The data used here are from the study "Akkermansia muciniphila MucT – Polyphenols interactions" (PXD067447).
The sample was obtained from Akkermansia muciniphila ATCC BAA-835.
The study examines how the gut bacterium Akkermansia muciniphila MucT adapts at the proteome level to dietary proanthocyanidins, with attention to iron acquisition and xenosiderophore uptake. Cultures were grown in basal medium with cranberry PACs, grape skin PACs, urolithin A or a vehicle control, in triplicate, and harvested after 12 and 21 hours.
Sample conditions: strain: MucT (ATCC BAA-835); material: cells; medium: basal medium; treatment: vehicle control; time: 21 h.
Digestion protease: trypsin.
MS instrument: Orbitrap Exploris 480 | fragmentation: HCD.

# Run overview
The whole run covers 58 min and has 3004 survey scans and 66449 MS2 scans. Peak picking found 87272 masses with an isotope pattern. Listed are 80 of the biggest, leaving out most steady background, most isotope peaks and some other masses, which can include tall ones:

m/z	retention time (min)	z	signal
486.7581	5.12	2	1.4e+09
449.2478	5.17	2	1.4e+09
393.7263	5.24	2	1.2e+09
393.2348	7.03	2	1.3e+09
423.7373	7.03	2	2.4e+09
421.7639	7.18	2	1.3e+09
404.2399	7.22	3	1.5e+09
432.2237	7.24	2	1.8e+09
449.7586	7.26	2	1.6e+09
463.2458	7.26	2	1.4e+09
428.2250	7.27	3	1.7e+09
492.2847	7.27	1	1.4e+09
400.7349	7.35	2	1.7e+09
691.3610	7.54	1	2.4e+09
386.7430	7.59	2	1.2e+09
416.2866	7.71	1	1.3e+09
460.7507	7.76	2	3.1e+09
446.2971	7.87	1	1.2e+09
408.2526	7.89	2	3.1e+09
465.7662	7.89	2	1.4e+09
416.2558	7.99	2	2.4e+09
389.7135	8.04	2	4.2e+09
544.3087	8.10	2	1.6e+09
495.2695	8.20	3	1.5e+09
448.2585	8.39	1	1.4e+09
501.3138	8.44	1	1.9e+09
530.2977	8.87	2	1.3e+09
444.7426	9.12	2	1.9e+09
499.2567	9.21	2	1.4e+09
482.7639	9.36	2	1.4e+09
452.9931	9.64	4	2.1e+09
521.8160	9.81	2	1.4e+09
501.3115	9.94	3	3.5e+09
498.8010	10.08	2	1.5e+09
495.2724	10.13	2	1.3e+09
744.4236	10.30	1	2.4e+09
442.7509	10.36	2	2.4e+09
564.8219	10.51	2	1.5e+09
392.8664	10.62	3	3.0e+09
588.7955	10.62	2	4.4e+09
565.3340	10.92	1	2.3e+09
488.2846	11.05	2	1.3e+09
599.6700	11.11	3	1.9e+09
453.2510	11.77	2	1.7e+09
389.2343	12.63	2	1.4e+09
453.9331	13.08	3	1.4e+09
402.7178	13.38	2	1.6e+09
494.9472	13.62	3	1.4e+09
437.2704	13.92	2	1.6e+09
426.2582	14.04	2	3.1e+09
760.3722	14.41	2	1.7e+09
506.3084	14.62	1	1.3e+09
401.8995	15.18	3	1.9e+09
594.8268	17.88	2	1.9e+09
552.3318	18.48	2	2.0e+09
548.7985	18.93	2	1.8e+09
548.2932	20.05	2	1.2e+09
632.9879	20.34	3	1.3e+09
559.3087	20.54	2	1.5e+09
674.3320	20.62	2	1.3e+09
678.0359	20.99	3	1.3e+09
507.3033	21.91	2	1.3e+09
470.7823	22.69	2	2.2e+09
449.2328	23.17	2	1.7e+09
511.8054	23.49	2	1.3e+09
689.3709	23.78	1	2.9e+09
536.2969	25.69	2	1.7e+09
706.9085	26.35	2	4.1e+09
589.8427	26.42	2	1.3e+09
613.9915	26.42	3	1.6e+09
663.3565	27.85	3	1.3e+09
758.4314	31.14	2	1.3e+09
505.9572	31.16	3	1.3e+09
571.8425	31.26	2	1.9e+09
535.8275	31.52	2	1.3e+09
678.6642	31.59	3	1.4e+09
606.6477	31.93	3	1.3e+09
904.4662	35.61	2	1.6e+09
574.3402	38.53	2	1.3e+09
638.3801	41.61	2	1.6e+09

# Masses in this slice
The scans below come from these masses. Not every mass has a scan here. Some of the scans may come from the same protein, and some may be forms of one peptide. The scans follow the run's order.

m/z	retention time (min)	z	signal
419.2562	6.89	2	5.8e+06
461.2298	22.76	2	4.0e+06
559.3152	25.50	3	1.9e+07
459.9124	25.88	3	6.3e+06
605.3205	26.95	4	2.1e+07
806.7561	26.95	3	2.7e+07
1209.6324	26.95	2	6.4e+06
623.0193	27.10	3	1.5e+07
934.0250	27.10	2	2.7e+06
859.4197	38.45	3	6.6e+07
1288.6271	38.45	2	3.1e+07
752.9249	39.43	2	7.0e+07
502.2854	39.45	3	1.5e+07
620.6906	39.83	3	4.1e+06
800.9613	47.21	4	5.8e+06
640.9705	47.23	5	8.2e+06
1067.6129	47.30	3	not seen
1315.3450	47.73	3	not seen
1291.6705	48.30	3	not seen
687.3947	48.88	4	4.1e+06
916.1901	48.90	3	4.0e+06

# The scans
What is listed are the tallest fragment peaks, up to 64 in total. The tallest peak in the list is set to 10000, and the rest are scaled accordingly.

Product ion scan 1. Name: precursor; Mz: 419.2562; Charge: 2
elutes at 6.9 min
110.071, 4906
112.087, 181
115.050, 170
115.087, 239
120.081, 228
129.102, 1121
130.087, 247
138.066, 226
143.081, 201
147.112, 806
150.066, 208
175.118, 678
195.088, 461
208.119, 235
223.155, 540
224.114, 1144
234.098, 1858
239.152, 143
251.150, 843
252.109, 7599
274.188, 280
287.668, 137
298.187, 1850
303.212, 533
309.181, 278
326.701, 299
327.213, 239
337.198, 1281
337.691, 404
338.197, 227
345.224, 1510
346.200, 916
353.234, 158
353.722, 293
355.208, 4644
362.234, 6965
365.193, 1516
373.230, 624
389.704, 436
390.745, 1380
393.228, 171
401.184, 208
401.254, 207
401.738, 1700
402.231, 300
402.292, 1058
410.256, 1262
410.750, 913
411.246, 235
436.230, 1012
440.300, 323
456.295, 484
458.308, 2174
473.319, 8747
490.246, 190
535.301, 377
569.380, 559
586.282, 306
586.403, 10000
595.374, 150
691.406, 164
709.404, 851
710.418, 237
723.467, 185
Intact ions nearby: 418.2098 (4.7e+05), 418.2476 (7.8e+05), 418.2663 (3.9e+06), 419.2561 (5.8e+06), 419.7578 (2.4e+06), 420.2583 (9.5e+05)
Top candidate: GGHLAVRK (prob. 0.99)
Protein: UTP--glucose-1-phosphate uridylyltransferase (Amuc_1741, B2UMK3)
Peak identities:
110.071, 4906 <imm. H>
112.087, 181 <imm. R-NH3>
115.050, 170 <b2>
115.087, 239 <n/a>
120.081, 228 <n/a>
129.102, 1121 <y1-H2O>
130.087, 247 <y1-NH3>
138.066, 226 <n/a>
143.081, 201 <n/a>
147.112, 806 <y1>
150.066, 208 <n/a>
175.118, 678 <n/a>
195.088, 461 <GH internal>
208.119, 235 <n/a>
223.155, 540 <HL-CO internal>
224.114, 1144 <a3>
234.098, 1858 <b3-H2O>
239.152, 143 <n/a>
251.150, 843 <HL internal>
252.109, 7599 <b3>
274.188, 280 <n/a>
287.668, 137 <n/a>
298.187, 1850 <n/a>
303.212, 533 <y2>
309.181, 278 <n/a>
326.701, 299 <n/a>
327.213, 239 <AVR internal>
337.198, 1281 <b7-H2O++>
337.691, 404 <b7-NH3++>
338.197, 227 <n/a>
345.224, 1510 <n/a>
346.200, 916 <b7++>
353.234, 158 <n/a>
353.722, 293 <y6-NH3++>
355.208, 4644 <n/a>
362.234, 6965 <y6++>
365.193, 1516 <b4>
373.230, 624 <n/a>
389.704, 436 <n/a>
390.745, 1380 <y7++>
393.228, 171 <n/a>
401.184, 208 <n/a>
401.254, 207 <n/a>
401.738, 1700 <n/a>
402.231, 300 <n/a>
402.292, 1058 <n/a>
410.256, 1262 <n/a>
410.750, 913 <n/a>
411.246, 235 <n/a>
436.230, 1012 <b5>
440.300, 323 <LAVR internal>
456.295, 484 <y4-NH3>
458.308, 2174 <n/a>
473.319, 8747 <y4>
490.246, 190 <n/a>
535.301, 377 <b6>
569.380, 559 <y5-NH3>
586.282, 306 <n/a>
586.403, 10000 <y5>
595.374, 150 <n/a>
691.406, 164 <b7>
709.404, 851 <n/a>
710.418, 237 <n/a>
723.467, 185 <y6>

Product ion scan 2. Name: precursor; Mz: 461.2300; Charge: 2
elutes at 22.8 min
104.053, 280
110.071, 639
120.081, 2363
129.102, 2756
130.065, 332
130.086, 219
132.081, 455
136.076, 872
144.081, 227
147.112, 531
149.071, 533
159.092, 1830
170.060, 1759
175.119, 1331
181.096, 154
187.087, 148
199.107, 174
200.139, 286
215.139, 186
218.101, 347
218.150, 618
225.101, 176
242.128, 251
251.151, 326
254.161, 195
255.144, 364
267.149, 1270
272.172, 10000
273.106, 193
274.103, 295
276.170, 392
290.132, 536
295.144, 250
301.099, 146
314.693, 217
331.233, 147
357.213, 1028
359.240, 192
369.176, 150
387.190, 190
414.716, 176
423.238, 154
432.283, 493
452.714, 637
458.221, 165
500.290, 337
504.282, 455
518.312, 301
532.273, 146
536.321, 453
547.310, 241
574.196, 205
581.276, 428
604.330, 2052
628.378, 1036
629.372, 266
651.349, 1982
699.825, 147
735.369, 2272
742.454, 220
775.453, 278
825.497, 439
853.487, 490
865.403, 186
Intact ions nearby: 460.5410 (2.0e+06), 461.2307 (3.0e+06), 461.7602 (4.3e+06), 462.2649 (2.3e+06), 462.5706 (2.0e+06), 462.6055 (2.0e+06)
Top candidate: WMGDTLAK (prob. 0.99)
Protein: Zinc metalloprotease (Amuc_1558, B2ULJ2)
Peak identities:
104.053, 280 <imm. M>
110.071, 639 <n/a>
120.081, 2363 <n/a>
129.102, 2756 <y1-H2O>
130.065, 332 <n/a>
130.086, 219 <y1-NH3>
132.081, 455 <n/a>
136.076, 872 <n/a>
144.081, 227 <n/a>
147.112, 531 <y1>
149.071, 533 <n/a>
159.092, 1830 <imm. W>
170.060, 1759 <n/a>
175.119, 1331 <n/a>
181.096, 154 <n/a>
187.087, 148 <n/a>
199.107, 174 <n/a>
200.139, 286 <y2-H2O>
215.139, 186 <n/a>
218.101, 347 <n/a>
218.150, 618 <y2>
225.101, 176 <n/a>
242.128, 251 <n/a>
251.151, 326 <n/a>
254.161, 195 <n/a>
255.144, 364 <n/a>
267.149, 1270 <n/a>
272.172, 10000 <n/a>
273.106, 193 <n/a>
274.103, 295 <GDT internal>
276.170, 392 <n/a>
290.132, 536 <a2>
295.144, 250 <n/a>
301.099, 146 <n/a>
314.693, 217 <n/a>
331.233, 147 <y3>
357.213, 1028 <n/a>
359.240, 192 <n/a>
369.176, 150 <n/a>
387.190, 190 <GDTL internal>
414.716, 176 <n/a>
423.238, 154 <n/a>
432.283, 493 <y4>
452.714, 637 <parent-NH3++>
458.221, 165 <n/a>
500.290, 337 <n/a>
504.282, 455 <n/a>
518.312, 301 <n/a>
532.273, 146 <n/a>
536.321, 453 <n/a>
547.310, 241 <y5>
574.196, 205 <n/a>
581.276, 428 <n/a>
604.330, 2052 <y6>
628.378, 1036 <n/a>
629.372, 266 <n/a>
651.349, 1982 <n/a>
699.825, 147 <n/a>
735.369, 2272 <y7>
742.454, 220 <n/a>
775.453, 278 <n/a>
825.497, 439 <n/a>
853.487, 490 <n/a>
865.403, 186 <n/a>
Probably co-isolated: FFKLDPR (2+), giving y1 175.119, y2 272.172, b2 295.144, b3 423.238, b4 536.321, y5 628.378, b5 651.349

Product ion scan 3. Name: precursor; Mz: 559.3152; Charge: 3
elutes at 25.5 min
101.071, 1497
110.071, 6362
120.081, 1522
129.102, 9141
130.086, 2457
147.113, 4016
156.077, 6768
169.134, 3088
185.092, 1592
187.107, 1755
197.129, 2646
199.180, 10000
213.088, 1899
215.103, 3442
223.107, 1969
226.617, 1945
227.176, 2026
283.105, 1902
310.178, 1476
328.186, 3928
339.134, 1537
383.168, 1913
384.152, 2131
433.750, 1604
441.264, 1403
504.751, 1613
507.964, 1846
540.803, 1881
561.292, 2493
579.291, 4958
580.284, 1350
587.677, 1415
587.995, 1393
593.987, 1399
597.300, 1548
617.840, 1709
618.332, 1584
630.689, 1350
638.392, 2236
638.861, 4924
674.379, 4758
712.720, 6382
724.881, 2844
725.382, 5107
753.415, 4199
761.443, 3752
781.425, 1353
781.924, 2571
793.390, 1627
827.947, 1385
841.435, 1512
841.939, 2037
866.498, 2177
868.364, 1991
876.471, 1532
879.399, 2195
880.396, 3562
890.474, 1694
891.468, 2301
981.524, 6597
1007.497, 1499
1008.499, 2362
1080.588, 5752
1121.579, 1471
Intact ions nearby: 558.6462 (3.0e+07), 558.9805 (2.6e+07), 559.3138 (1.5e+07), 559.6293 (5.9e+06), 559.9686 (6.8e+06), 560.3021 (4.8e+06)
Top candidate: GGK(+42.01)TPIVDLDSKLYK (prob. 0.98)
Protein: a variant or close relative of UTP--glucose-1-phosphate uridylyltransferase (Amuc_1741, B2UMK3)
Peak identities:
101.071, 1497 <n/a>
110.071, 6362 <n/a>
120.081, 1522 <n/a>
129.102, 9141 <y1-H2O>
130.086, 2457 <y1-NH3>
147.113, 4016 <y1>
156.077, 6768 <n/a>
169.134, 3088 <n/a>
185.092, 1592 <b4-NH3++>
187.107, 1755 <n/a>
197.129, 2646 <n/a>
199.180, 10000 <n/a>
213.088, 1899 <n/a>
215.103, 3442 <n/a>
223.107, 1969 <n/a>
226.617, 1945 <n/a>
227.176, 2026 <n/a>
283.105, 1902 <n/a>
310.178, 1476 <y2>
328.186, 3928 <n/a>
339.134, 1537 <n/a>
383.168, 1913 <n/a>
384.152, 2131 <n/a>
433.750, 1604 <y7++>
441.264, 1403 <n/a>
504.751, 1613 <n/a>
507.964, 1846 <n/a>
540.803, 1881 <y9++>
561.292, 2493 <n/a>
579.291, 4958 <n/a>
580.284, 1350 <n/a>
587.677, 1415 <n/a>
587.995, 1393 <n/a>
593.987, 1399 <n/a>
597.300, 1548 <n/a>
617.840, 1709 <n/a>
618.332, 1584 <b12-H2O++>
630.689, 1350 <n/a>
638.392, 2236 <y5>
638.861, 4924 <n/a>
674.379, 4758 <n/a>
712.720, 6382 <n/a>
724.881, 2844 <n/a>
725.382, 5107 <n/a>
753.415, 4199 <y6>
761.443, 3752 <n/a>
781.425, 1353 <n/a>
781.924, 2571 <n/a>
793.390, 1627 <n/a>
827.947, 1385 <n/a>
841.435, 1512 <n/a>
841.939, 2037 <n/a>
866.498, 2177 <y7>
868.364, 1991 <n/a>
876.471, 1532 <n/a>
879.399, 2195 <n/a>
880.396, 3562 <n/a>
890.474, 1694 <n/a>
891.468, 2301 <n/a>
981.524, 6597 <y8>
1007.497, 1499 <n/a>
1008.499, 2362 <n/a>
1080.588, 5752 <y9>
1121.579, 1471 <n/a>

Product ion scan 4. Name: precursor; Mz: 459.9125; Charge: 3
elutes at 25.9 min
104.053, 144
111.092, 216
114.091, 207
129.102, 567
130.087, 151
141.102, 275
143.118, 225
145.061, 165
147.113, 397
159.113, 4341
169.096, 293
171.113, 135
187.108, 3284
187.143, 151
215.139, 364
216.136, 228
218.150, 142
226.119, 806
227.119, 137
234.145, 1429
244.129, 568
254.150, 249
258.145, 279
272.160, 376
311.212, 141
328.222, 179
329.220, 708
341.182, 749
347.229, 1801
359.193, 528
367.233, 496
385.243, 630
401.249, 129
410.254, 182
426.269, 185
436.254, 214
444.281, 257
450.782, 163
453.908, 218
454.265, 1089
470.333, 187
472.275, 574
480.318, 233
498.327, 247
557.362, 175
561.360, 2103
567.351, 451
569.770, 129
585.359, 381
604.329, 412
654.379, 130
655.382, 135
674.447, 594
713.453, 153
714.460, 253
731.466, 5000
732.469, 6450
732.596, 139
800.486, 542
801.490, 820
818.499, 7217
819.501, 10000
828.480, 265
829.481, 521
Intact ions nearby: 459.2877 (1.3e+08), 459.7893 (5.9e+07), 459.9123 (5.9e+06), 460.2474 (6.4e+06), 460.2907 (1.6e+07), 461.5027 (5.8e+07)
Compared with scan 2, this peptide measures about 456.27 Da heavier. The peaks in common include that scan's y1, y2 and y6.
Top candidate: QSLKWMGDTLAK (prob. 0.90)
Protein: Zinc metalloprotease (Amuc_1558, B2ULJ2)
Peak identities:
104.053, 144 <imm. M>
111.092, 216 <n/a>
114.091, 207 <n/a>
129.102, 567 <y1-H2O>
130.087, 151 <y1-NH3>
141.102, 275 <n/a>
143.118, 225 <n/a>
145.061, 165 <n/a>
147.113, 397 <y1>
159.113, 4341 <n/a>
169.096, 293 <n/a>
171.113, 135 <n/a>
187.108, 3284 <n/a>
187.143, 151 <n/a>
215.139, 364 <n/a>
216.136, 228 <n/a>
218.150, 142 <y2>
226.119, 806 <n/a>
227.119, 137 <n/a>
234.145, 1429 <n/a>
244.129, 568 <n/a>
254.150, 249 <n/a>
258.145, 279 <n/a>
272.160, 376 <n/a>
311.212, 141 <n/a>
328.222, 179 <n/a>
329.220, 708 <n/a>
341.182, 749 <n/a>
347.229, 1801 <n/a>
359.193, 528 <n/a>
367.233, 496 <n/a>
385.243, 630 <n/a>
401.249, 129 <n/a>
410.254, 182 <n/a>
426.269, 185 <n/a>
436.254, 214 <n/a>
444.281, 257 <n/a>
450.782, 163 <n/a>
453.908, 218 <parent-H2O+++>
454.265, 1089 <n/a>
470.333, 187 <n/a>
472.275, 574 <n/a>
480.318, 233 <n/a>
498.327, 247 <n/a>
557.362, 175 <n/a>
561.360, 2103 <n/a>
567.351, 451 <n/a>
569.770, 129 <n/a>
585.359, 381 <n/a>
604.329, 412 <y6>
654.379, 130 <n/a>
655.382, 135 <n/a>
674.447, 594 <n/a>
713.453, 153 <n/a>
714.460, 253 <n/a>
731.466, 5000 <n/a>
732.469, 6450 <n/a>
732.596, 139 <n/a>
800.486, 542 <n/a>
801.490, 820 <n/a>
818.499, 7217 <n/a>
819.501, 10000 <n/a>
828.480, 265 <n/a>
829.481, 521 <n/a>
Probably co-isolated: VSGLTILSK (2+), giving b2 187.108, y2 234.145, b3 244.129, y3 347.229, y5 561.360, y6 674.447, y7 731.466, y8 818.499

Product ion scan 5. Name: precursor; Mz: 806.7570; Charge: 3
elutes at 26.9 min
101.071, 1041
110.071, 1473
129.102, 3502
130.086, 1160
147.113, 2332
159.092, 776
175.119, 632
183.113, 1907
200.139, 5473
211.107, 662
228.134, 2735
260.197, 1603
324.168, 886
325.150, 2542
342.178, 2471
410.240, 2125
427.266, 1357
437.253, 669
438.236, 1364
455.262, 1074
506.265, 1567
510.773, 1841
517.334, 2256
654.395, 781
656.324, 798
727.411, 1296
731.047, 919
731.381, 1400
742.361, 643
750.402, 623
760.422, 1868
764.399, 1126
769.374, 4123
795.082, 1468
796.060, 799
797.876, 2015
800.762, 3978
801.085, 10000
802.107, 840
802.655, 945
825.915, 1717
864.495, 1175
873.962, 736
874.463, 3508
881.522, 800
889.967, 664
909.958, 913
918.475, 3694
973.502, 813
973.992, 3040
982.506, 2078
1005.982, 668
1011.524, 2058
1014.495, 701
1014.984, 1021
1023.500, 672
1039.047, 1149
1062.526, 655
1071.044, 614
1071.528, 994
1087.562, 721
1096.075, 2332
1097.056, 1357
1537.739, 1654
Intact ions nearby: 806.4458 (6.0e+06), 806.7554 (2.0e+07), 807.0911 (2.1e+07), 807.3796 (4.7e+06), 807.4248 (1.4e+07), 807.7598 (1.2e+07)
Top candidate: QVNIQGKLPENWHNGADGSLLK (prob. 0.99)
Protein: Zinc metalloprotease (Amuc_1558, B2ULJ2)
Peak identities:
101.071, 1041 <a1>
110.071, 1473 <imm. H>
129.102, 3502 <y1-H2O>
130.086, 1160 <y1-NH3>
147.113, 2332 <y1>
159.092, 776 <imm. W>
175.119, 632 <n/a>
183.113, 1907 <n/a>
200.139, 5473 <a2>
211.107, 662 <b2-NH3>
228.134, 2735 <b2>
260.197, 1603 <y2>
324.168, 886 <b3-H2O>
325.150, 2542 <b3-NH3>
342.178, 2471 <b3>
410.240, 2125 <n/a>
427.266, 1357 <a4>
437.253, 669 <b4-H2O>
438.236, 1364 <b4-NH3>
455.262, 1074 <b4>
506.265, 1567 <y10++>
510.773, 1841 <n/a>
517.334, 2256 <y5>
654.395, 781 <n/a>
656.324, 798 <y12++>
727.411, 1296 <n/a>
731.047, 919 <y20+++>
731.381, 1400 <y20+++ iso1>
742.361, 643 <n/a>
750.402, 623 <n/a>
760.422, 1868 <y8>
764.399, 1126 <n/a>
769.374, 4123 <y14++>
795.082, 1468 <n/a>
796.060, 799 <n/a>
797.876, 2015 <n/a>
800.762, 3978 <n/a>
801.085, 10000 <parent-NH3+++>
802.107, 840 <n/a>
802.655, 945 <n/a>
825.915, 1717 <y15++>
864.495, 1175 <b8-NH3>
873.962, 736 <n/a>
874.463, 3508 <y9>
881.522, 800 <b8>
889.967, 664 <y16++>
909.958, 913 <y17-NH3++>
918.475, 3694 <y17++>
973.502, 813 <y18-H2O++>
973.992, 3040 <y18-NH3++>
982.506, 2078 <y18++>
1005.982, 668 <n/a>
1011.524, 2058 <y10>
1014.495, 701 <b19-H2O++>
1014.984, 1021 <b19-NH3++>
1023.500, 672 <b19++>
1039.047, 1149 <y19++>
1062.526, 655 <n/a>
1071.044, 614 <n/a>
1071.528, 994 <b20-NH3++>
1087.562, 721 <y20-NH3++>
1096.075, 2332 <y20++>
1097.056, 1357 <n/a>
1537.739, 1654 <y14>

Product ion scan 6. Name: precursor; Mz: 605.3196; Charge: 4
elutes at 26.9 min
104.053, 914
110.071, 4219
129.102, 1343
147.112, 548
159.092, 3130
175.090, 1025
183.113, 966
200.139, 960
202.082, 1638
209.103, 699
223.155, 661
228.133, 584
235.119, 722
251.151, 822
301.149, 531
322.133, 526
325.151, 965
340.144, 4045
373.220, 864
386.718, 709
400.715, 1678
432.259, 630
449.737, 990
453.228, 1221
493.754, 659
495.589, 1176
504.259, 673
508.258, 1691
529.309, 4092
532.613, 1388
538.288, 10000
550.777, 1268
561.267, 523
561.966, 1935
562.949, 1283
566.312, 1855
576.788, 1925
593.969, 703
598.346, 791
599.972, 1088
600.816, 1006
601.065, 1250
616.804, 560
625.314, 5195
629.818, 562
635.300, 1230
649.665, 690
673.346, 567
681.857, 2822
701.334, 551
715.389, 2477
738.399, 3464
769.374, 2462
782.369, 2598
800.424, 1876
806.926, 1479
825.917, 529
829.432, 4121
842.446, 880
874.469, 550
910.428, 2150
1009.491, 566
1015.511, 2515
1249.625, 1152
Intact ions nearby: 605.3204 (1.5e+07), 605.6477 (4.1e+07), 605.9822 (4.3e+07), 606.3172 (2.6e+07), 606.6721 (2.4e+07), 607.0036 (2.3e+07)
Same neutral mass as scan 5, in a different charge state and at about the same time. The peaks in common include that scan's b2, y1, y9, y14++ and y15++.
Top candidate: QVNIQGKLPENWHNGADGSLLK (prob. 0.60)
Protein: Zinc metalloprotease (Amuc_1558, B2ULJ2), if the peptide is right
Peak identities:
104.053, 914 <n/a>
110.071, 4219 <imm. H>
129.102, 1343 <y1-H2O>
147.112, 548 <y1>
159.092, 3130 <imm. W>
175.090, 1025 <n/a>
183.113, 966 <n/a>
200.139, 960 <a2>
202.082, 1638 <n/a>
209.103, 699 <n/a>
223.155, 661 <n/a>
228.133, 584 <b2>
235.119, 722 <n/a>
251.151, 822 <n/a>
301.149, 531 <n/a>
322.133, 526 <n/a>
325.151, 965 <b3-NH3>
340.144, 4045 <n/a>
373.220, 864 <n/a>
386.718, 709 <n/a>
400.715, 1678 <n/a>
432.259, 630 <b8-H2O++>
449.737, 990 <n/a>
453.228, 1221 <n/a>
493.754, 659 <n/a>
495.589, 1176 <n/a>
504.259, 673 <n/a>
508.258, 1691 <n/a>
529.309, 4092 <n/a>
532.613, 1388 <n/a>
538.288, 10000 <n/a>
550.777, 1268 <n/a>
561.267, 523 <n/a>
561.966, 1935 <n/a>
562.949, 1283 <n/a>
566.312, 1855 <n/a>
576.788, 1925 <n/a>
593.969, 703 <n/a>
598.346, 791 <n/a>
599.972, 1088 <n/a>
600.816, 1006 <parent-H2O++++>
601.065, 1250 <parent-NH3++++>
616.804, 560 <n/a>
625.314, 5195 <n/a>
629.818, 562 <n/a>
635.300, 1230 <n/a>
649.665, 690 <n/a>
673.346, 567 <n/a>
681.857, 2822 <n/a>
701.334, 551 <n/a>
715.389, 2477 <n/a>
738.399, 3464 <n/a>
769.374, 2462 <y14++>
782.369, 2598 <n/a>
800.424, 1876 <n/a>
806.926, 1479 <n/a>
825.917, 529 <y15++>
829.432, 4121 <n/a>
842.446, 880 <n/a>
874.469, 550 <y9>
910.428, 2150 <n/a>
1009.491, 566 <n/a>
1015.511, 2515 <n/a>
1249.625, 1152 <n/a>
Probably co-isolated: MAHILPHWNWPERK (3+), giving b3 340.144, b4 453.228, y4 529.309, b5 566.312, y5 715.389, b7 800.424, y6 829.432, y7 1015.511, y9 1249.625

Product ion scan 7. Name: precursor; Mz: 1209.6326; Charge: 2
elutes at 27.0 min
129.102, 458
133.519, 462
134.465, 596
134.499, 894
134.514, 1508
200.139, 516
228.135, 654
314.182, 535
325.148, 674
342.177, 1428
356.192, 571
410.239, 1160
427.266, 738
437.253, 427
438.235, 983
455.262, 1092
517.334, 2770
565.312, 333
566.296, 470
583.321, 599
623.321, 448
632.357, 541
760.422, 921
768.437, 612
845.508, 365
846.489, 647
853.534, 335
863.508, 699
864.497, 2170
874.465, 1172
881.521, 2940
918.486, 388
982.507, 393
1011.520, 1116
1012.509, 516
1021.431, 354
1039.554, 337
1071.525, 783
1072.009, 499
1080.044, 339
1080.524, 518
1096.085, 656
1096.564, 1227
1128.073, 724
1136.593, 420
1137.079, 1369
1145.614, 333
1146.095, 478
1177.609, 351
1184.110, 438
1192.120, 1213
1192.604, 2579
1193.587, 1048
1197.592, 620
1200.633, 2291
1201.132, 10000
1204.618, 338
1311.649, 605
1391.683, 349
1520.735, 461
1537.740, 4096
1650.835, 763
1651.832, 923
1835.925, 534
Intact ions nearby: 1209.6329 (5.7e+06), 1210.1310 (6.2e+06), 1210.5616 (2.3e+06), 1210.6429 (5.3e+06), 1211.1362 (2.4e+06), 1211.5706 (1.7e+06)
Same neutral mass as scan 5, at another charge and at about the same time. Recurring here: scan 5's y5, y8, y9, y10, y14, y17++, y18++ and y20++.
Top candidate: QVNIQGKLPENWHNGADGSLLK (prob. 0.99)
Protein: Zinc metalloprotease (Amuc_1558, B2ULJ2)
Peak identities:
129.102, 458 <y1-H2O>
133.519, 462 <n/a>
134.465, 596 <n/a>
134.499, 894 <n/a>
134.514, 1508 <n/a>
200.139, 516 <a2>
228.135, 654 <b2>
314.182, 535 <a3>
325.148, 674 <b3-NH3>
342.177, 1428 <b3>
356.192, 571 <NIQ internal>
410.239, 1160 <n/a>
427.266, 738 <a4>
437.253, 427 <b4-H2O>
438.235, 983 <b4-NH3>
455.262, 1092 <b4>
517.334, 2770 <y5>
565.312, 333 <b5-H2O>
566.296, 470 <b5-NH3>
583.321, 599 <b5>
623.321, 448 <b6-NH3>
632.357, 541 <y6>
760.422, 921 <y8>
768.437, 612 <b7>
845.508, 365 <n/a>
846.489, 647 <n/a>
853.534, 335 <n/a>
863.508, 699 <b8-H2O>
864.497, 2170 <b8-NH3>
874.465, 1172 <y9>
881.521, 2940 <b8>
918.486, 388 <y17++>
982.507, 393 <y18++>
1011.520, 1116 <y10>
1012.509, 516 <n/a>
1021.431, 354 <n/a>
1039.554, 337 <n/a>
1071.525, 783 <b20-NH3++>
1072.009, 499 <n/a>
1080.044, 339 <b20++>
1080.524, 518 <n/a>
1096.085, 656 <y20++>
1096.564, 1227 <n/a>
1128.073, 724 <b21-NH3++>
1136.593, 420 <b21++>
1137.079, 1369 <y21-NH3++>
1145.614, 333 <y21++>
1146.095, 478 <n/a>
1177.609, 351 <n/a>
1184.110, 438 <n/a>
1192.120, 1213 <n/a>
1192.604, 2579 <n/a>
1193.587, 1048 <n/a>
1197.592, 620 <y11>
1200.633, 2291 <parent-H2O++>
1201.132, 10000 <parent-NH3++>
1204.618, 338 <b11-NH3>
1311.649, 605 <y12>
1391.683, 349 <n/a>
1520.735, 461 <y14-NH3>
1537.740, 4096 <y14>
1650.835, 763 <y15>
1651.832, 923 <y15 iso1>
1835.925, 534 <y17>

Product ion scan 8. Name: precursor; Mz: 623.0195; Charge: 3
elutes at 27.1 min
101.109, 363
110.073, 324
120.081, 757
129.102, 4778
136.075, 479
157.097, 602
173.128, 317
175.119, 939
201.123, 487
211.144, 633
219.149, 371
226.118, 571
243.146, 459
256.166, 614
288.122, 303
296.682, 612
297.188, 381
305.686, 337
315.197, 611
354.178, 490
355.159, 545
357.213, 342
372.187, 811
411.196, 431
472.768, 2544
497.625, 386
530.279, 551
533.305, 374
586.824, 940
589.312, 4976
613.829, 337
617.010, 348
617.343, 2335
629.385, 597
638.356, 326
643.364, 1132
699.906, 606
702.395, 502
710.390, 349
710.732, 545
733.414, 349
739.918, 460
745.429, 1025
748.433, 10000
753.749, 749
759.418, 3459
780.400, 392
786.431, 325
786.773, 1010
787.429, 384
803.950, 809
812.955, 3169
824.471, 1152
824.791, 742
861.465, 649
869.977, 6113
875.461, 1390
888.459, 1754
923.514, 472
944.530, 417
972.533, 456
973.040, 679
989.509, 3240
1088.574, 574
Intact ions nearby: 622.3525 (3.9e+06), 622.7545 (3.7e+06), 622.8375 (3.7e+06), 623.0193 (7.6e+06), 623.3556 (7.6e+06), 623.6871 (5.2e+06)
Top candidate: KNEPLLLDVTDRAGVAR (prob. 0.99)
Protein: Zinc metalloprotease (Amuc_1558, B2ULJ2)
Peak identities:
101.109, 363 <a1>
110.073, 324 <n/a>
120.081, 757 <n/a>
129.102, 4778 <n/a>
136.075, 479 <n/a>
157.097, 602 <n/a>
173.128, 317 <VT-CO internal>
175.119, 939 <y1>
201.123, 487 <VT internal>
211.144, 633 <PL internal>
219.149, 371 <n/a>
226.118, 571 <b2-NH3>
243.146, 459 <b2>
256.166, 614 <n/a>
288.122, 303 <n/a>
296.682, 612 <n/a>
297.188, 381 <n/a>
305.686, 337 <n/a>
315.197, 611 <y6++>
354.178, 490 <b3-H2O>
355.159, 545 <b3-NH3>
357.213, 342 <n/a>
372.187, 811 <b3>
411.196, 431 <n/a>
472.768, 2544 <y9++>
497.625, 386 <n/a>
530.279, 551 <y10++>
533.305, 374 <n/a>
586.824, 940 <y11++>
589.312, 4976 <n/a>
613.829, 337 <n/a>
617.010, 348 <parent-H2O+++>
617.343, 2335 <parent-NH3+++>
629.385, 597 <y6>
638.356, 326 <n/a>
643.364, 1132 <y12++>
699.906, 606 <y13++>
702.395, 502 <n/a>
710.390, 349 <n/a>
710.732, 545 <n/a>
733.414, 349 <n/a>
739.918, 460 <y14-NH3++>
745.429, 1025 <n/a>
748.433, 10000 <y14++>
753.749, 749 <n/a>
759.418, 3459 <n/a>
780.400, 392 <n/a>
786.431, 325 <n/a>
786.773, 1010 <n/a>
787.429, 384 <n/a>
803.950, 809 <y15-H2O++>
812.955, 3169 <y15++>
824.471, 1152 <n/a>
824.791, 742 <n/a>
861.465, 649 <y16-NH3++>
869.977, 6113 <y16++>
875.461, 1390 <n/a>
888.459, 1754 <n/a>
923.514, 472 <b8>
944.530, 417 <y9>
972.533, 456 <n/a>
973.040, 679 <n/a>
989.509, 3240 <n/a>
1088.574, 574 <n/a>
Probably co-isolated: GVVTEGIPMVSR (2+), giving b2 157.097, b3 256.166, b4 357.213, y5 589.312, y6 702.395, y7 759.418, y8 888.459, y9 989.509, y10 1088.574

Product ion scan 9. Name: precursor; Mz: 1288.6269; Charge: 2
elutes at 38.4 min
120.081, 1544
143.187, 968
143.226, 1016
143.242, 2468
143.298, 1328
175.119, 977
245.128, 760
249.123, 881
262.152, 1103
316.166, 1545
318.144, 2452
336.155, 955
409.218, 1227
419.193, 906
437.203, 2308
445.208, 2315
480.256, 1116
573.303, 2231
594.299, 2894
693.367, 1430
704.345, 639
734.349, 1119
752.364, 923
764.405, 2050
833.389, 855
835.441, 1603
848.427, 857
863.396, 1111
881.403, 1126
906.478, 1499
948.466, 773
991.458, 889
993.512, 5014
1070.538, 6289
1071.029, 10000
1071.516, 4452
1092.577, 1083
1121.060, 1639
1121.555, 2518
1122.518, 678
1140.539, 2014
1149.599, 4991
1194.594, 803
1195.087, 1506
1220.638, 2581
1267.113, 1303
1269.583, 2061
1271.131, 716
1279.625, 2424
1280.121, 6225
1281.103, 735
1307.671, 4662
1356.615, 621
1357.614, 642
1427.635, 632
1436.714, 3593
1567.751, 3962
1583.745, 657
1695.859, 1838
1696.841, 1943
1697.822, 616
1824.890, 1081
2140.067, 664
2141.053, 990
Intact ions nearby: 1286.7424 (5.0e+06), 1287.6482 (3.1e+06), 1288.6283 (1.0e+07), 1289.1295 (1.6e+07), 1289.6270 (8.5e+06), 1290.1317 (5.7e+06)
Top candidate: STFTPFAEKMESAGVSAAAVNAFSR (prob. 0.99)
Protein: UTP--glucose-1-phosphate uridylyltransferase (Amuc_1741, B2UMK3)
Peak identities:
120.081, 1544 <imm. F>
143.187, 968 <n/a>
143.226, 1016 <n/a>
143.242, 2468 <n/a>
143.298, 1328 <n/a>
175.119, 977 <y1>
245.128, 760 <PF internal>
249.123, 881 <TF internal>
262.152, 1103 <y2>
316.166, 1545 <PFA internal>
318.144, 2452 <b3-H2O>
336.155, 955 <b3>
409.218, 1227 <y3>
419.193, 906 <b4-H2O>
437.203, 2308 <b4>
445.208, 2315 <PFAE internal>
480.256, 1116 <y4>
573.303, 2231 <PFAEK internal>
594.299, 2894 <y5>
693.367, 1430 <y6>
704.345, 639 <PFAEKM internal>
734.349, 1119 <b7-H2O>
752.364, 923 <b7>
764.405, 2050 <y7>
833.389, 855 <n/a>
835.441, 1603 <y8>
848.427, 857 <y17++>
863.396, 1111 <b8-H2O>
881.403, 1126 <b8>
906.478, 1499 <y9>
948.466, 773 <y19++>
991.458, 889 <n/a>
993.512, 5014 <y10>
1070.538, 6289 <n/a>
1071.029, 10000 <n/a>
1071.516, 4452 <n/a>
1092.577, 1083 <y11>
1121.060, 1639 <y22++>
1121.555, 2518 <y22++ iso1>
1122.518, 678 <b10-H2O>
1140.539, 2014 <b10>
1149.599, 4991 <y12>
1194.594, 803 <y23++>
1195.087, 1506 <y23++ iso1>
1220.638, 2581 <y13>
1267.113, 1303 <n/a>
1269.583, 2061 <b11>
1271.131, 716 <n/a>
1279.625, 2424 <parent-H2O++>
1280.121, 6225 <parent-NH3++>
1281.103, 735 <n/a>
1307.671, 4662 <y14>
1356.615, 621 <b12>
1357.614, 642 <b12 iso1>
1427.635, 632 <n/a>
1436.714, 3593 <y15>
1567.751, 3962 <y16>
1583.745, 657 <b15>
1695.859, 1838 <y17>
1696.841, 1943 <n/a>
1697.822, 616 <n/a>
1824.890, 1081 <y18>
2140.067, 664 <n/a>
2141.053, 990 <n/a>

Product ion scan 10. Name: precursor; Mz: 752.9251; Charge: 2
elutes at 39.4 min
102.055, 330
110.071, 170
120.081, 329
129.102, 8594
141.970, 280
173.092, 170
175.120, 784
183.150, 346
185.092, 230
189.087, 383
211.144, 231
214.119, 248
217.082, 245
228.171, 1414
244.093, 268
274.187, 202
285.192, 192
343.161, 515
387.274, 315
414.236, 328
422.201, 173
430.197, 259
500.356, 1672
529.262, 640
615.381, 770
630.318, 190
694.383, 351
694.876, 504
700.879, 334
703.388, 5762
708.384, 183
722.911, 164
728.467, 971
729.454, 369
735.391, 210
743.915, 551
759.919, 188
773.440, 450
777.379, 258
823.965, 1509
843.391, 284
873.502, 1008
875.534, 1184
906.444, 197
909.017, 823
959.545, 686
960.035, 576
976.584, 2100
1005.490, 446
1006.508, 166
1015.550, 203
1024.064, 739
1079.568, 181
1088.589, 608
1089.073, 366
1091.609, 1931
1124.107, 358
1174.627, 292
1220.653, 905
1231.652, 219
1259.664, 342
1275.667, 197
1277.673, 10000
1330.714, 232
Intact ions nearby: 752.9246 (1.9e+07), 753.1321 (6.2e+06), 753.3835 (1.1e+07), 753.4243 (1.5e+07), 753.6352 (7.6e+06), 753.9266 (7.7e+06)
Top candidate: VKGEDTFLDLIVR (prob. 0.99)
Protein: UTP--glucose-1-phosphate uridylyltransferase (Amuc_1741, B2UMK3)
Peak identities:
102.055, 330 <imm. E>
110.071, 170 <n/a>
120.081, 329 <imm. F>
129.102, 8594 <n/a>
141.970, 280 <n/a>
173.092, 170 <n/a>
175.120, 784 <y1>
183.150, 346 <n/a>
185.092, 230 <n/a>
189.087, 383 <DT-CO internal>
211.144, 231 <b2-NH3>
214.119, 248 <n/a>
217.082, 245 <DT internal>
228.171, 1414 <b2>
244.093, 268 <n/a>
274.187, 202 <y2>
285.192, 192 <b3>
343.161, 515 <n/a>
387.274, 315 <y3>
414.236, 328 <b4>
422.201, 173 <n/a>
430.197, 259 <n/a>
500.356, 1672 <y4>
529.262, 640 <b5>
615.381, 770 <y5>
630.318, 190 <n/a>
694.383, 351 <y12-H2O++>
694.876, 504 <y12-NH3++>
700.879, 334 <n/a>
703.388, 5762 <y12++>
708.384, 183 <n/a>
722.911, 164 <n/a>
728.467, 971 <y6>
729.454, 369 <n/a>
735.391, 210 <n/a>
743.915, 551 <parent-H2O++>
759.919, 188 <n/a>
773.440, 450 <n/a>
777.379, 258 <b7>
823.965, 1509 <n/a>
843.391, 284 <n/a>
873.502, 1008 <n/a>
875.534, 1184 <y7>
906.444, 197 <n/a>
909.017, 823 <n/a>
959.545, 686 <n/a>
960.035, 576 <n/a>
976.584, 2100 <y8>
1005.490, 446 <b9>
1006.508, 166 <n/a>
1015.550, 203 <n/a>
1024.064, 739 <n/a>
1079.568, 181 <n/a>
1088.589, 608 <n/a>
1089.073, 366 <n/a>
1091.609, 1931 <y9>
1124.107, 358 <n/a>
1174.627, 292 <n/a>
1220.653, 905 <y10>
1231.652, 219 <b11>
1259.664, 342 <y11-H2O>
1275.667, 197 <n/a>
1277.673, 10000 <y11>
1330.714, 232 <n/a>

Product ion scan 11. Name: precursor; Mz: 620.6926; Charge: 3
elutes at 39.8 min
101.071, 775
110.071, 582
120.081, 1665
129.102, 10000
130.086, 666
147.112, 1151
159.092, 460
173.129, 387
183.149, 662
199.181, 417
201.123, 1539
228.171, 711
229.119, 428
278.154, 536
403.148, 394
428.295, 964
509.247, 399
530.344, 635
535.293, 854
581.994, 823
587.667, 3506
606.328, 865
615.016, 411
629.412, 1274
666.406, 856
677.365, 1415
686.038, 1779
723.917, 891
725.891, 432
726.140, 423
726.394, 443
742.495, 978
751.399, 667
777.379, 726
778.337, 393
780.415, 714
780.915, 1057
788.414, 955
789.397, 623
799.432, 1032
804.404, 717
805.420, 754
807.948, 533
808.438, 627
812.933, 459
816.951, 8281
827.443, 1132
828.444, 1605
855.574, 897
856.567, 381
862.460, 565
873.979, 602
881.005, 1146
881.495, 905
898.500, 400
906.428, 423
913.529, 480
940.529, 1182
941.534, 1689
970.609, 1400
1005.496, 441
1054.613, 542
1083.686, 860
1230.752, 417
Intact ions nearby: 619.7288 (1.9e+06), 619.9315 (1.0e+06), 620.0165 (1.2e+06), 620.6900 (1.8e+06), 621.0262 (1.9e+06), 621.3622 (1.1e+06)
Against scan 10, this peptide measures about 355.22 Da heavier. Recurring here: that scan's b2, b7 and b9. Moved by the same mass: scan 10's y1 to 530.344 (y4 here), y2 to 629.412 (y5 here), y3 to 742.495 (y6 here), y4 to 855.574 (y7 here), y5 to 970.609 (y8 here).
Top candidate: VKGEDTFLDLIVRQVK (prob. 0.99)
Protein: UTP--glucose-1-phosphate uridylyltransferase (Amuc_1741, B2UMK3)
Peak identities:
101.071, 775 <imm. Q>
110.071, 582 <n/a>
120.081, 1665 <imm. F>
129.102, 10000 <y1-H2O>
130.086, 666 <y1-NH3>
147.112, 1151 <y1>
159.092, 460 <n/a>
173.129, 387 <n/a>
183.149, 662 <n/a>
199.181, 417 <n/a>
201.123, 1539 <n/a>
228.171, 711 <b2>
229.119, 428 <n/a>
278.154, 536 <n/a>
403.148, 394 <GEDT internal>
428.295, 964 <y7++>
509.247, 399 <n/a>
530.344, 635 <y4>
535.293, 854 <n/a>
581.994, 823 <n/a>
587.667, 3506 <y15+++>
606.328, 865 <n/a>
615.016, 411 <parent-NH3+++>
629.412, 1274 <y5>
666.406, 856 <y11++>
677.365, 1415 <n/a>
686.038, 1779 <n/a>
723.917, 891 <y12++>
725.891, 432 <n/a>
726.140, 423 <n/a>
726.394, 443 <n/a>
742.495, 978 <y6>
751.399, 667 <n/a>
777.379, 726 <b7>
778.337, 393 <n/a>
780.415, 714 <n/a>
780.915, 1057 <n/a>
788.414, 955 <n/a>
789.397, 623 <n/a>
799.432, 1032 <b14-NH3++>
804.404, 717 <n/a>
805.420, 754 <n/a>
807.948, 533 <b14++>
808.438, 627 <y14-NH3++>
812.933, 459 <n/a>
816.951, 8281 <y14++>
827.443, 1132 <n/a>
828.444, 1605 <n/a>
855.574, 897 <y7>
856.567, 381 <n/a>
862.460, 565 <n/a>
873.979, 602 <n/a>
881.005, 1146 <y15++>
881.495, 905 <n/a>
898.500, 400 <n/a>
906.428, 423 <n/a>
913.529, 480 <n/a>
940.529, 1182 <n/a>
941.534, 1689 <n/a>
970.609, 1400 <y8>
1005.496, 441 <b9>
1054.613, 542 <n/a>
1083.686, 860 <y9>
1230.752, 417 <y10>
Probably co-isolated: IPLRESMLLQAAGSIMK (3+), giving y2 278.154, y5 535.293, y6 606.328, y7 677.365, y8 805.420, b7 827.443, b8 940.529

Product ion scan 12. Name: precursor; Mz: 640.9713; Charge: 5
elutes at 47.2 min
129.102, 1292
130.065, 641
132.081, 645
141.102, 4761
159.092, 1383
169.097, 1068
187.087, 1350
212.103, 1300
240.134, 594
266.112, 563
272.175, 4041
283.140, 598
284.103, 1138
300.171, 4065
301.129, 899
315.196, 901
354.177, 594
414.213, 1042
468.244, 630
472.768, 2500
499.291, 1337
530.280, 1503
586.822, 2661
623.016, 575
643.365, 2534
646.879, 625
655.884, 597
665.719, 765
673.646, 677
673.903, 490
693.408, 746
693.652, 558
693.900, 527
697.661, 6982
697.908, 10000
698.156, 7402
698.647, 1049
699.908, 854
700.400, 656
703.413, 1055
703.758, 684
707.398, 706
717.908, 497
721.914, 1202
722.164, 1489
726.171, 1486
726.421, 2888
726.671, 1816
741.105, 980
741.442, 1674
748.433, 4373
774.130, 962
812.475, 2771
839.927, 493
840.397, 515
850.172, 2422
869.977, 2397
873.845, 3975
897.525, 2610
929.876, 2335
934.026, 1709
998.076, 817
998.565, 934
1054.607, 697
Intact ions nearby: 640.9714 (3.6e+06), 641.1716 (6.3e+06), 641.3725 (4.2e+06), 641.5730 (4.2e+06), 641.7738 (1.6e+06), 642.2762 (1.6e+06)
Against scan 8, the neutral mass is about 1333.78 Da heavier. Recurring here: scan 8's y6++, y9++, y10++, y11++, y12++, y13++, y14++ and y16++.
Top candidate: LWNPAALDVLLKKNEPLLLDVTDRAGVAR (prob. 0.99)
Protein: Zinc metalloprotease (Amuc_1558, B2ULJ2)
Peak identities:
129.102, 1292 <n/a>
130.065, 641 <n/a>
132.081, 645 <n/a>
141.102, 4761 <PA-CO internal>
159.092, 1383 <imm. W>
169.097, 1068 <PA internal>
187.087, 1350 <n/a>
212.103, 1300 <NP internal>
240.134, 594 <PAA internal>
266.112, 563 <n/a>
272.175, 4041 <a2>
283.140, 598 <NPA internal>
284.103, 1138 <n/a>
300.171, 4065 <b2>
301.129, 899 <WN internal>
315.196, 901 <y6++>
354.177, 594 <NPAA internal>
414.213, 1042 <b3>
468.244, 630 <PAALD internal>
472.768, 2500 <y9++>
499.291, 1337 <y14+++>
530.280, 1503 <y10++>
586.822, 2661 <y11++>
623.016, 575 <y17+++>
643.365, 2534 <y12++>
646.879, 625 <n/a>
655.884, 597 <n/a>
665.719, 765 <y18+++>
673.646, 677 <n/a>
673.903, 490 <n/a>
693.408, 746 <n/a>
693.652, 558 <n/a>
693.900, 527 <n/a>
697.661, 6982 <n/a>
697.908, 10000 <n/a>
698.156, 7402 <n/a>
698.647, 1049 <n/a>
699.908, 854 <y13++>
700.400, 656 <n/a>
703.413, 1055 <y19+++>
703.758, 684 <n/a>
707.398, 706 <n/a>
717.908, 497 <n/a>
721.914, 1202 <n/a>
722.164, 1489 <n/a>
726.171, 1486 <n/a>
726.421, 2888 <n/a>
726.671, 1816 <n/a>
741.105, 980 <y20+++>
741.442, 1674 <y20+++ iso1>
748.433, 4373 <y14++>
774.130, 962 <y21+++>
812.475, 2771 <y22+++>
839.927, 493 <n/a>
840.397, 515 <n/a>
850.172, 2422 <y23+++>
869.977, 2397 <y16++>
873.845, 3975 <y24+++>
897.525, 2610 <y25+++>
929.876, 2335 <y26+++>
934.026, 1709 <y17++>
998.076, 817 <y18++>
998.565, 934 <n/a>
1054.607, 697 <y19++>

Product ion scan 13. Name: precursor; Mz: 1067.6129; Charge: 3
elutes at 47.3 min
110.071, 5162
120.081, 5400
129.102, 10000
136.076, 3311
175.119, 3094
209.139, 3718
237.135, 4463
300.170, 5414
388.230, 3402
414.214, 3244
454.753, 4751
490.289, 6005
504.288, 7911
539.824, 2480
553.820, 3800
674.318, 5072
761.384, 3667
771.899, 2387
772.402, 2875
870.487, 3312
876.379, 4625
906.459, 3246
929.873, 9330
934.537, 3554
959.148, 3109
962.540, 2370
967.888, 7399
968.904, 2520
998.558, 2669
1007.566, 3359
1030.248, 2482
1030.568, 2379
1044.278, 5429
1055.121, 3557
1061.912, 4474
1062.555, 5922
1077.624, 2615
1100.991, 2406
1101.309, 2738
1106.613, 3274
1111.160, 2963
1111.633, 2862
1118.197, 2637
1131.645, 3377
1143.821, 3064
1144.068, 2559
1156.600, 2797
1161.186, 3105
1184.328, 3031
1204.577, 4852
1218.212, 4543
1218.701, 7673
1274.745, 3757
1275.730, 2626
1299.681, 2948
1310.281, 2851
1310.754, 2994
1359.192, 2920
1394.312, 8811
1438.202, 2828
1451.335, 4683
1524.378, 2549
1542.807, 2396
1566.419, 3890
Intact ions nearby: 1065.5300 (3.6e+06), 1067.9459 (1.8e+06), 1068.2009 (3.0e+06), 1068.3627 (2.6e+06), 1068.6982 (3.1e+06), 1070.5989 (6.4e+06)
The same neutral mass as scan 12, in a different charge state and at about the same time. Recurring here: scan 12's b2, b3 and y26+++.
Top candidate: LWNPAALDVLLKKNEPLLLDVTDRAGVAR (prob. 0.90)
Protein: Zinc metalloprotease (Amuc_1558, B2ULJ2)
Peak identities:
110.071, 5162 <n/a>
120.081, 5400 <n/a>
129.102, 10000 <n/a>
136.076, 3311 <n/a>
175.119, 3094 <y1>
209.139, 3718 <n/a>
237.135, 4463 <n/a>
300.170, 5414 <b2>
388.230, 3402 <n/a>
414.214, 3244 <b3>
454.753, 4751 <n/a>
490.289, 6005 <n/a>
504.288, 7911 <n/a>
539.824, 2480 <n/a>
553.820, 3800 <n/a>
674.318, 5072 <n/a>
761.384, 3667 <n/a>
771.899, 2387 <n/a>
772.402, 2875 <n/a>
870.487, 3312 <n/a>
876.379, 4625 <n/a>
906.459, 3246 <n/a>
929.873, 9330 <y26+++>
934.537, 3554 <n/a>
959.148, 3109 <n/a>
962.540, 2370 <n/a>
967.888, 7399 <y27+++>
968.904, 2520 <n/a>
998.558, 2669 <n/a>
1007.566, 3359 <n/a>
1030.248, 2482 <n/a>
1030.568, 2379 <n/a>
1044.278, 5429 <n/a>
1055.121, 3557 <n/a>
1061.912, 4474 <n/a>
1062.555, 5922 <n/a>
1077.624, 2615 <n/a>
1100.991, 2406 <n/a>
1101.309, 2738 <n/a>
1106.613, 3274 <n/a>
1111.160, 2963 <y20++>
1111.633, 2862 <n/a>
1118.197, 2637 <n/a>
1131.645, 3377 <n/a>
1143.821, 3064 <n/a>
1144.068, 2559 <n/a>
1156.600, 2797 <n/a>
1161.186, 3105 <n/a>
1184.328, 3031 <n/a>
1204.577, 4852 <n/a>
1218.212, 4543 <y22++>
1218.701, 7673 <n/a>
1274.745, 3757 <y23++>
1275.730, 2626 <n/a>
1299.681, 2948 <n/a>
1310.281, 2851 <y24++>
1310.754, 2994 <n/a>
1359.192, 2920 <n/a>
1394.312, 8811 <y26++>
1438.202, 2828 <n/a>
1451.335, 4683 <y27++>
1524.378, 2549 <n/a>
1542.807, 2396 <n/a>
1566.419, 3890 <n/a>

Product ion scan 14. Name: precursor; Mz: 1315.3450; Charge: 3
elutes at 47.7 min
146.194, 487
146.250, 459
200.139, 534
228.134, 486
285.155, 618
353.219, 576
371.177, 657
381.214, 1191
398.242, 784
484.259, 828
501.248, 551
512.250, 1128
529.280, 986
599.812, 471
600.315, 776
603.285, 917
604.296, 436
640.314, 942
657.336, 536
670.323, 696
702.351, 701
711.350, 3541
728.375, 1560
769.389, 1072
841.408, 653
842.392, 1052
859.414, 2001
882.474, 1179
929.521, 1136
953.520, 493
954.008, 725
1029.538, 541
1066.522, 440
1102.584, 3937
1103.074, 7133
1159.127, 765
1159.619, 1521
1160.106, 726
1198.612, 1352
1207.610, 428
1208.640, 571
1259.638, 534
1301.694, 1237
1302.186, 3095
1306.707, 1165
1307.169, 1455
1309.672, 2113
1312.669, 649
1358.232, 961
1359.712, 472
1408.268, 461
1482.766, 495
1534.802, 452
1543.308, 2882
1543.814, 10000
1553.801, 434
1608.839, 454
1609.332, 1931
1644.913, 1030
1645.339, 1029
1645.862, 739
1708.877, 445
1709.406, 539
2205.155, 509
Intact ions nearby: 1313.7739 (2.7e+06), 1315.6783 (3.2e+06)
Top candidate: QVGLMQAMPC(+71.04)VIGEVIPNSPAALAGLNPGDKVVGANGER (prob. 0.70)
Protein: Zinc metalloprotease (Amuc_1558, B2ULJ2), if the peptide is right
Peak identities:
146.194, 487 <n/a>
146.250, 459 <n/a>
200.139, 534 <a2>
228.134, 486 <b2>
285.155, 618 <b3>
353.219, 576 <PAAL internal>
371.177, 657 <PC(+71.04)V internal>
381.214, 1191 <b4-NH3>
398.242, 784 <b4>
484.259, 828 <PC(+71.04)VI internal>
501.248, 551 <n/a>
512.250, 1128 <b5-NH3>
529.280, 986 <b5>
599.812, 471 <y12++>
600.315, 776 <n/a>
603.285, 917 <y6>
604.296, 436 <n/a>
640.314, 942 <b6-NH3>
657.336, 536 <b6>
670.323, 696 <PC(+71.04)VIGE internal>
702.351, 701 <y7>
711.350, 3541 <b7-NH3>
728.375, 1560 <b7>
769.389, 1072 <n/a>
841.408, 653 <b8-H2O>
842.392, 1052 <b8-NH3>
859.414, 2001 <b8>
882.474, 1179 <n/a>
929.521, 1136 <y9>
953.520, 493 <y20++>
954.008, 725 <n/a>
1029.538, 541 <n/a>
1066.522, 440 <n/a>
1102.584, 3937 <y23++>
1103.074, 7133 <n/a>
1159.127, 765 <y24++>
1159.619, 1521 <y24++ iso1>
1160.106, 726 <n/a>
1198.612, 1352 <y12>
1207.610, 428 <n/a>
1208.640, 571 <y25++>
1259.638, 534 <n/a>
1301.694, 1237 <y27++>
1302.186, 3095 <y27++ iso1>
1306.707, 1165 <n/a>
1307.169, 1455 <n/a>
1309.672, 2113 <parent-NH3+++>
1312.669, 649 <y13>
1358.232, 961 <y28++>
1359.712, 472 <n/a>
1408.268, 461 <n/a>
1482.766, 495 <y15>
1534.802, 452 <y31-NH3++>
1543.308, 2882 <y31++>
1543.814, 10000 <y31++ iso1>
1553.801, 434 <y16>
1608.839, 454 <y32++>
1609.332, 1931 <n/a>
1644.913, 1030 <n/a>
1645.339, 1029 <n/a>
1645.862, 739 <n/a>
1708.877, 445 <n/a>
1709.406, 539 <n/a>
2205.155, 509 <n/a>

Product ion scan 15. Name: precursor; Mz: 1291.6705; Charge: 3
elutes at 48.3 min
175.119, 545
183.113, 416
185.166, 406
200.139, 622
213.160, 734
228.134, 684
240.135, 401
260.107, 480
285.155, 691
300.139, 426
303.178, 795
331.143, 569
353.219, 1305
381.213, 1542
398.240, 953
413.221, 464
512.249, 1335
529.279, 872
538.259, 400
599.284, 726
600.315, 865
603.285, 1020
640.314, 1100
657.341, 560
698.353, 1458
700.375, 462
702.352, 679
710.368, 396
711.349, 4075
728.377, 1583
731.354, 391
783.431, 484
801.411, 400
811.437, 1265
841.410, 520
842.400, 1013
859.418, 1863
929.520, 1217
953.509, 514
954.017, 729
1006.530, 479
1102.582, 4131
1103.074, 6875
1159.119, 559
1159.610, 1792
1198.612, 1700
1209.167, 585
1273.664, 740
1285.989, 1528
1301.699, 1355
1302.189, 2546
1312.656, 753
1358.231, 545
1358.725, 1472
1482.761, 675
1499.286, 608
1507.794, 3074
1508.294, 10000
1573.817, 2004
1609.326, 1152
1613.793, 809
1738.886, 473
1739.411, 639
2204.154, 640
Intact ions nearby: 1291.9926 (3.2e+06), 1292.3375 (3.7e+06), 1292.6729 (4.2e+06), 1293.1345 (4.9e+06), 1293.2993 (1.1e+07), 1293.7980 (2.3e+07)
Top candidate: QVGLMQAMPCVIGEVIPNSPAALAGLNPGDKVVGANGER (prob. 0.99)
Protein: Zinc metalloprotease (Amuc_1558, B2ULJ2)
Peak identities:
175.119, 545 <y1>
183.113, 416 <n/a>
185.166, 406 <VI-CO internal>
200.139, 622 <a2>
213.160, 734 <VI internal>
228.134, 684 <b2>
240.135, 401 <PAA internal>
260.107, 480 <MQ internal>
285.155, 691 <b3>
300.139, 426 <AMP internal>
303.178, 795 <n/a>
331.143, 569 <MQA internal>
353.219, 1305 <PAAL internal>
381.213, 1542 <b4-NH3>
398.240, 953 <b4>
413.221, 464 <PCVI internal>
512.249, 1335 <b5-NH3>
529.279, 872 <b5>
538.259, 400 <PNSPAA internal>
599.284, 726 <PCVIGE internal>
600.315, 865 <n/a>
603.285, 1020 <y6>
640.314, 1100 <b6-NH3>
657.341, 560 <b6>
698.353, 1458 <n/a>
700.375, 462 <n/a>
702.352, 679 <y7>
710.368, 396 <b7-H2O>
711.349, 4075 <b7-NH3>
728.377, 1583 <b7>
731.354, 391 <n/a>
783.431, 484 <n/a>
801.411, 400 <y8>
811.437, 1265 <n/a>
841.410, 520 <b8-H2O>
842.400, 1013 <b8-NH3>
859.418, 1863 <b8>
929.520, 1217 <y9>
953.509, 514 <y20++>
954.017, 729 <y20++ iso1>
1006.530, 479 <n/a>
1102.582, 4131 <y23++>
1103.074, 6875 <y23++ iso1>
1159.119, 559 <y24++>
1159.610, 1792 <n/a>
1198.612, 1700 <y12>
1209.167, 585 <n/a>
1273.664, 740 <n/a>
1285.989, 1528 <parent-NH3+++>
1301.699, 1355 <y27++>
1302.189, 2546 <y27++ iso1>
1312.656, 753 <y13>
1358.231, 545 <y28++>
1358.725, 1472 <y28++ iso1>
1482.761, 675 <y15>
1499.286, 608 <y31-NH3++>
1507.794, 3074 <y31++>
1508.294, 10000 <y31++ iso1>
1573.817, 2004 <n/a>
1609.326, 1152 <n/a>
1613.793, 809 <n/a>
1738.886, 473 <n/a>
1739.411, 639 <n/a>
2204.154, 640 <y23>

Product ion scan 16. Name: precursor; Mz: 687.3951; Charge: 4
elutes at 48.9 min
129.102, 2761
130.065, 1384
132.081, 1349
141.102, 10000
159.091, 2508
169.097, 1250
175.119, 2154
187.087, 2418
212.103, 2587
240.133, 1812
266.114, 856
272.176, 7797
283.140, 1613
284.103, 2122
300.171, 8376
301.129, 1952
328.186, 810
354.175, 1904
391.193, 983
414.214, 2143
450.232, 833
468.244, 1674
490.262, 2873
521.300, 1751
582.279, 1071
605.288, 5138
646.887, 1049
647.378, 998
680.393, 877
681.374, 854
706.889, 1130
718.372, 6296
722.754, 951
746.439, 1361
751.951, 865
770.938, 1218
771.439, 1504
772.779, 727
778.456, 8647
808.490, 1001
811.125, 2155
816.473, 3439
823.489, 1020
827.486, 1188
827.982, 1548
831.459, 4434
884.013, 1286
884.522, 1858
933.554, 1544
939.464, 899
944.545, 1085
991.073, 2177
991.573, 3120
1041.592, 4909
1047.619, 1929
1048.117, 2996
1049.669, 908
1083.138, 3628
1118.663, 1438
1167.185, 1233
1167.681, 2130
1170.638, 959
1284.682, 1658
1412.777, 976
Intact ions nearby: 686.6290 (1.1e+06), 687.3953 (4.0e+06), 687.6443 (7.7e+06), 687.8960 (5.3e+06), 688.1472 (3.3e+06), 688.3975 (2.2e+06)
Relative to scan 13, the neutral mass is about 454.27 Da lighter. Shared peaks include that scan's b2, b3 and y1. Shifted by that mass, divided by the ion's charge: scan 13's y20++ to 884.013 (y15++ here), y22++ to 991.073 (y17++ here), y23++ to 1047.619 (y18++ here), y24++ to 1083.138 (y19++ here), y26++ to 1167.185 (y21++ here).
Top candidate: LWNPAALDVLLKKNEPLLLDVTDR (prob. 0.99)
Protein: Zinc metalloprotease (Amuc_1558, B2ULJ2)
Peak identities:
129.102, 2761 <n/a>
130.065, 1384 <n/a>
132.081, 1349 <n/a>
141.102, 10000 <PA-CO internal>
159.091, 2508 <imm. W>
169.097, 1250 <PA internal>
175.119, 2154 <y1>
187.087, 2418 <n/a>
212.103, 2587 <NP internal>
240.133, 1812 <PAA internal>
266.114, 856 <n/a>
272.176, 7797 <a2>
283.140, 1613 <NPA internal>
284.103, 2122 <n/a>
300.171, 8376 <b2>
301.129, 1952 <WN internal>
328.186, 810 <LDV internal>
354.175, 1904 <NPAA internal>
391.193, 983 <y3>
414.214, 2143 <b3>
450.232, 833 <n/a>
468.244, 1674 <PAALD internal>
490.262, 2873 <y4>
521.300, 1751 <y9++>
582.279, 1071 <n/a>
605.288, 5138 <y5>
646.887, 1049 <n/a>
647.378, 998 <n/a>
680.393, 877 <n/a>
681.374, 854 <n/a>
706.889, 1130 <y12++>
718.372, 6296 <y6>
722.754, 951 <n/a>
746.439, 1361 <n/a>
751.951, 865 <n/a>
770.938, 1218 <y13++>
771.439, 1504 <y13++ iso1>
772.779, 727 <n/a>
778.456, 8647 <y21+++>
808.490, 1001 <n/a>
811.125, 2155 <n/a>
816.473, 3439 <y22+++>
823.489, 1020 <n/a>
827.486, 1188 <y14++>
827.982, 1548 <y14++ iso1>
831.459, 4434 <y7>
884.013, 1286 <y15++>
884.522, 1858 <y15++ iso1>
933.554, 1544 <y16++>
939.464, 899 <n/a>
944.545, 1085 <y8>
991.073, 2177 <y17++>
991.573, 3120 <y17++ iso1>
1041.592, 4909 <y9>
1047.619, 1929 <y18++>
1048.117, 2996 <y18++ iso1>
1049.669, 908 <n/a>
1083.138, 3628 <y19++>
1118.663, 1438 <y20++>
1167.185, 1233 <y21++>
1167.681, 2130 <y21++ iso1>
1170.638, 959 <y10>
1284.682, 1658 <y11>
1412.777, 976 <y12>

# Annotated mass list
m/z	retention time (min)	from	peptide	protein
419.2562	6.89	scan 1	GGHLAVRK	UTP--glucose-1-phosphate uridylyltransferase (B2UMK3)
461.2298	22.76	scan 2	WMGDTLAK	Zinc metalloprotease (B2ULJ2)
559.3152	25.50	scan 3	GGK(+42.01)TPIVDLDSKLYK	a variant or close relative of UTP--glucose-1-phosphate uridylyltransferase (B2UMK3)
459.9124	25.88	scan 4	QSLKWMGDTLAK	Zinc metalloprotease (B2ULJ2)
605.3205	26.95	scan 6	QVNIQGKLPENWHNGADGSLLK (uncertain)	Zinc metalloprotease (B2ULJ2), if the peptide is right
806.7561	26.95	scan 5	QVNIQGKLPENWHNGADGSLLK	Zinc metalloprotease (B2ULJ2)
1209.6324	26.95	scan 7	QVNIQGKLPENWHNGADGSLLK	Zinc metalloprotease (B2ULJ2)
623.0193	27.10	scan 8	KNEPLLLDVTDRAGVAR	Zinc metalloprotease (B2ULJ2)
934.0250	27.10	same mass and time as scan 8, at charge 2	KNEPLLLDVTDRAGVAR	Zinc metalloprotease (B2ULJ2)
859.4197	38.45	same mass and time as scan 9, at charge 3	STFTPFAEKMESAGVSAAAVNAFSR	UTP--glucose-1-phosphate uridylyltransferase (B2UMK3)
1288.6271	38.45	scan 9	STFTPFAEKMESAGVSAAAVNAFSR	UTP--glucose-1-phosphate uridylyltransferase (B2UMK3)
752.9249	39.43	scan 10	VKGEDTFLDLIVR	UTP--glucose-1-phosphate uridylyltransferase (B2UMK3)
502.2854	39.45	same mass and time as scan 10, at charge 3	VKGEDTFLDLIVR	UTP--glucose-1-phosphate uridylyltransferase (B2UMK3)
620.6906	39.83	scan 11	VKGEDTFLDLIVRQVK	UTP--glucose-1-phosphate uridylyltransferase (B2UMK3)
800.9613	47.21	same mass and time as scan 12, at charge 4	LWNPAALDVLLKKNEPLLLDVTDRAGVAR	Zinc metalloprotease (B2ULJ2)
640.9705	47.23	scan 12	LWNPAALDVLLKKNEPLLLDVTDRAGVAR	Zinc metalloprotease (B2ULJ2)
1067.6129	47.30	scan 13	LWNPAALDVLLKKNEPLLLDVTDRAGVAR	Zinc metalloprotease (B2ULJ2)
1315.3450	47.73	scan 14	QVGLMQAMPC(+71.04)VIGEVIPNSPAALAGLNPGDKVVGANGER (uncertain)	Zinc metalloprotease (B2ULJ2), if the peptide is right
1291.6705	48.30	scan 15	QVGLMQAMPCVIGEVIPNSPAALAGLNPGDKVVGANGER	Zinc metalloprotease (B2ULJ2)
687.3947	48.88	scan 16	LWNPAALDVLLKKNEPLLLDVTDR	Zinc metalloprotease (B2ULJ2)
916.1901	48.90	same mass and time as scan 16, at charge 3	LWNPAALDVLLKKNEPLLLDVTDR	Zinc metalloprotease (B2ULJ2)

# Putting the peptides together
- Scans 1, 3, 9, 10 and 11: 5 peptides of UTP--glucose-1-phosphate uridylyltransferase (Amuc_1741, B2UMK3) or of its close relatives.
- Scans 2, 4, 5, 7, 8, 12, 13, 15 and 16: 7 peptides of Zinc metalloprotease (Amuc_1558, B2ULJ2). These scans cover residues 225-314 and 345-356 of its 481 residues. Scans 6 and 14 may belong here too.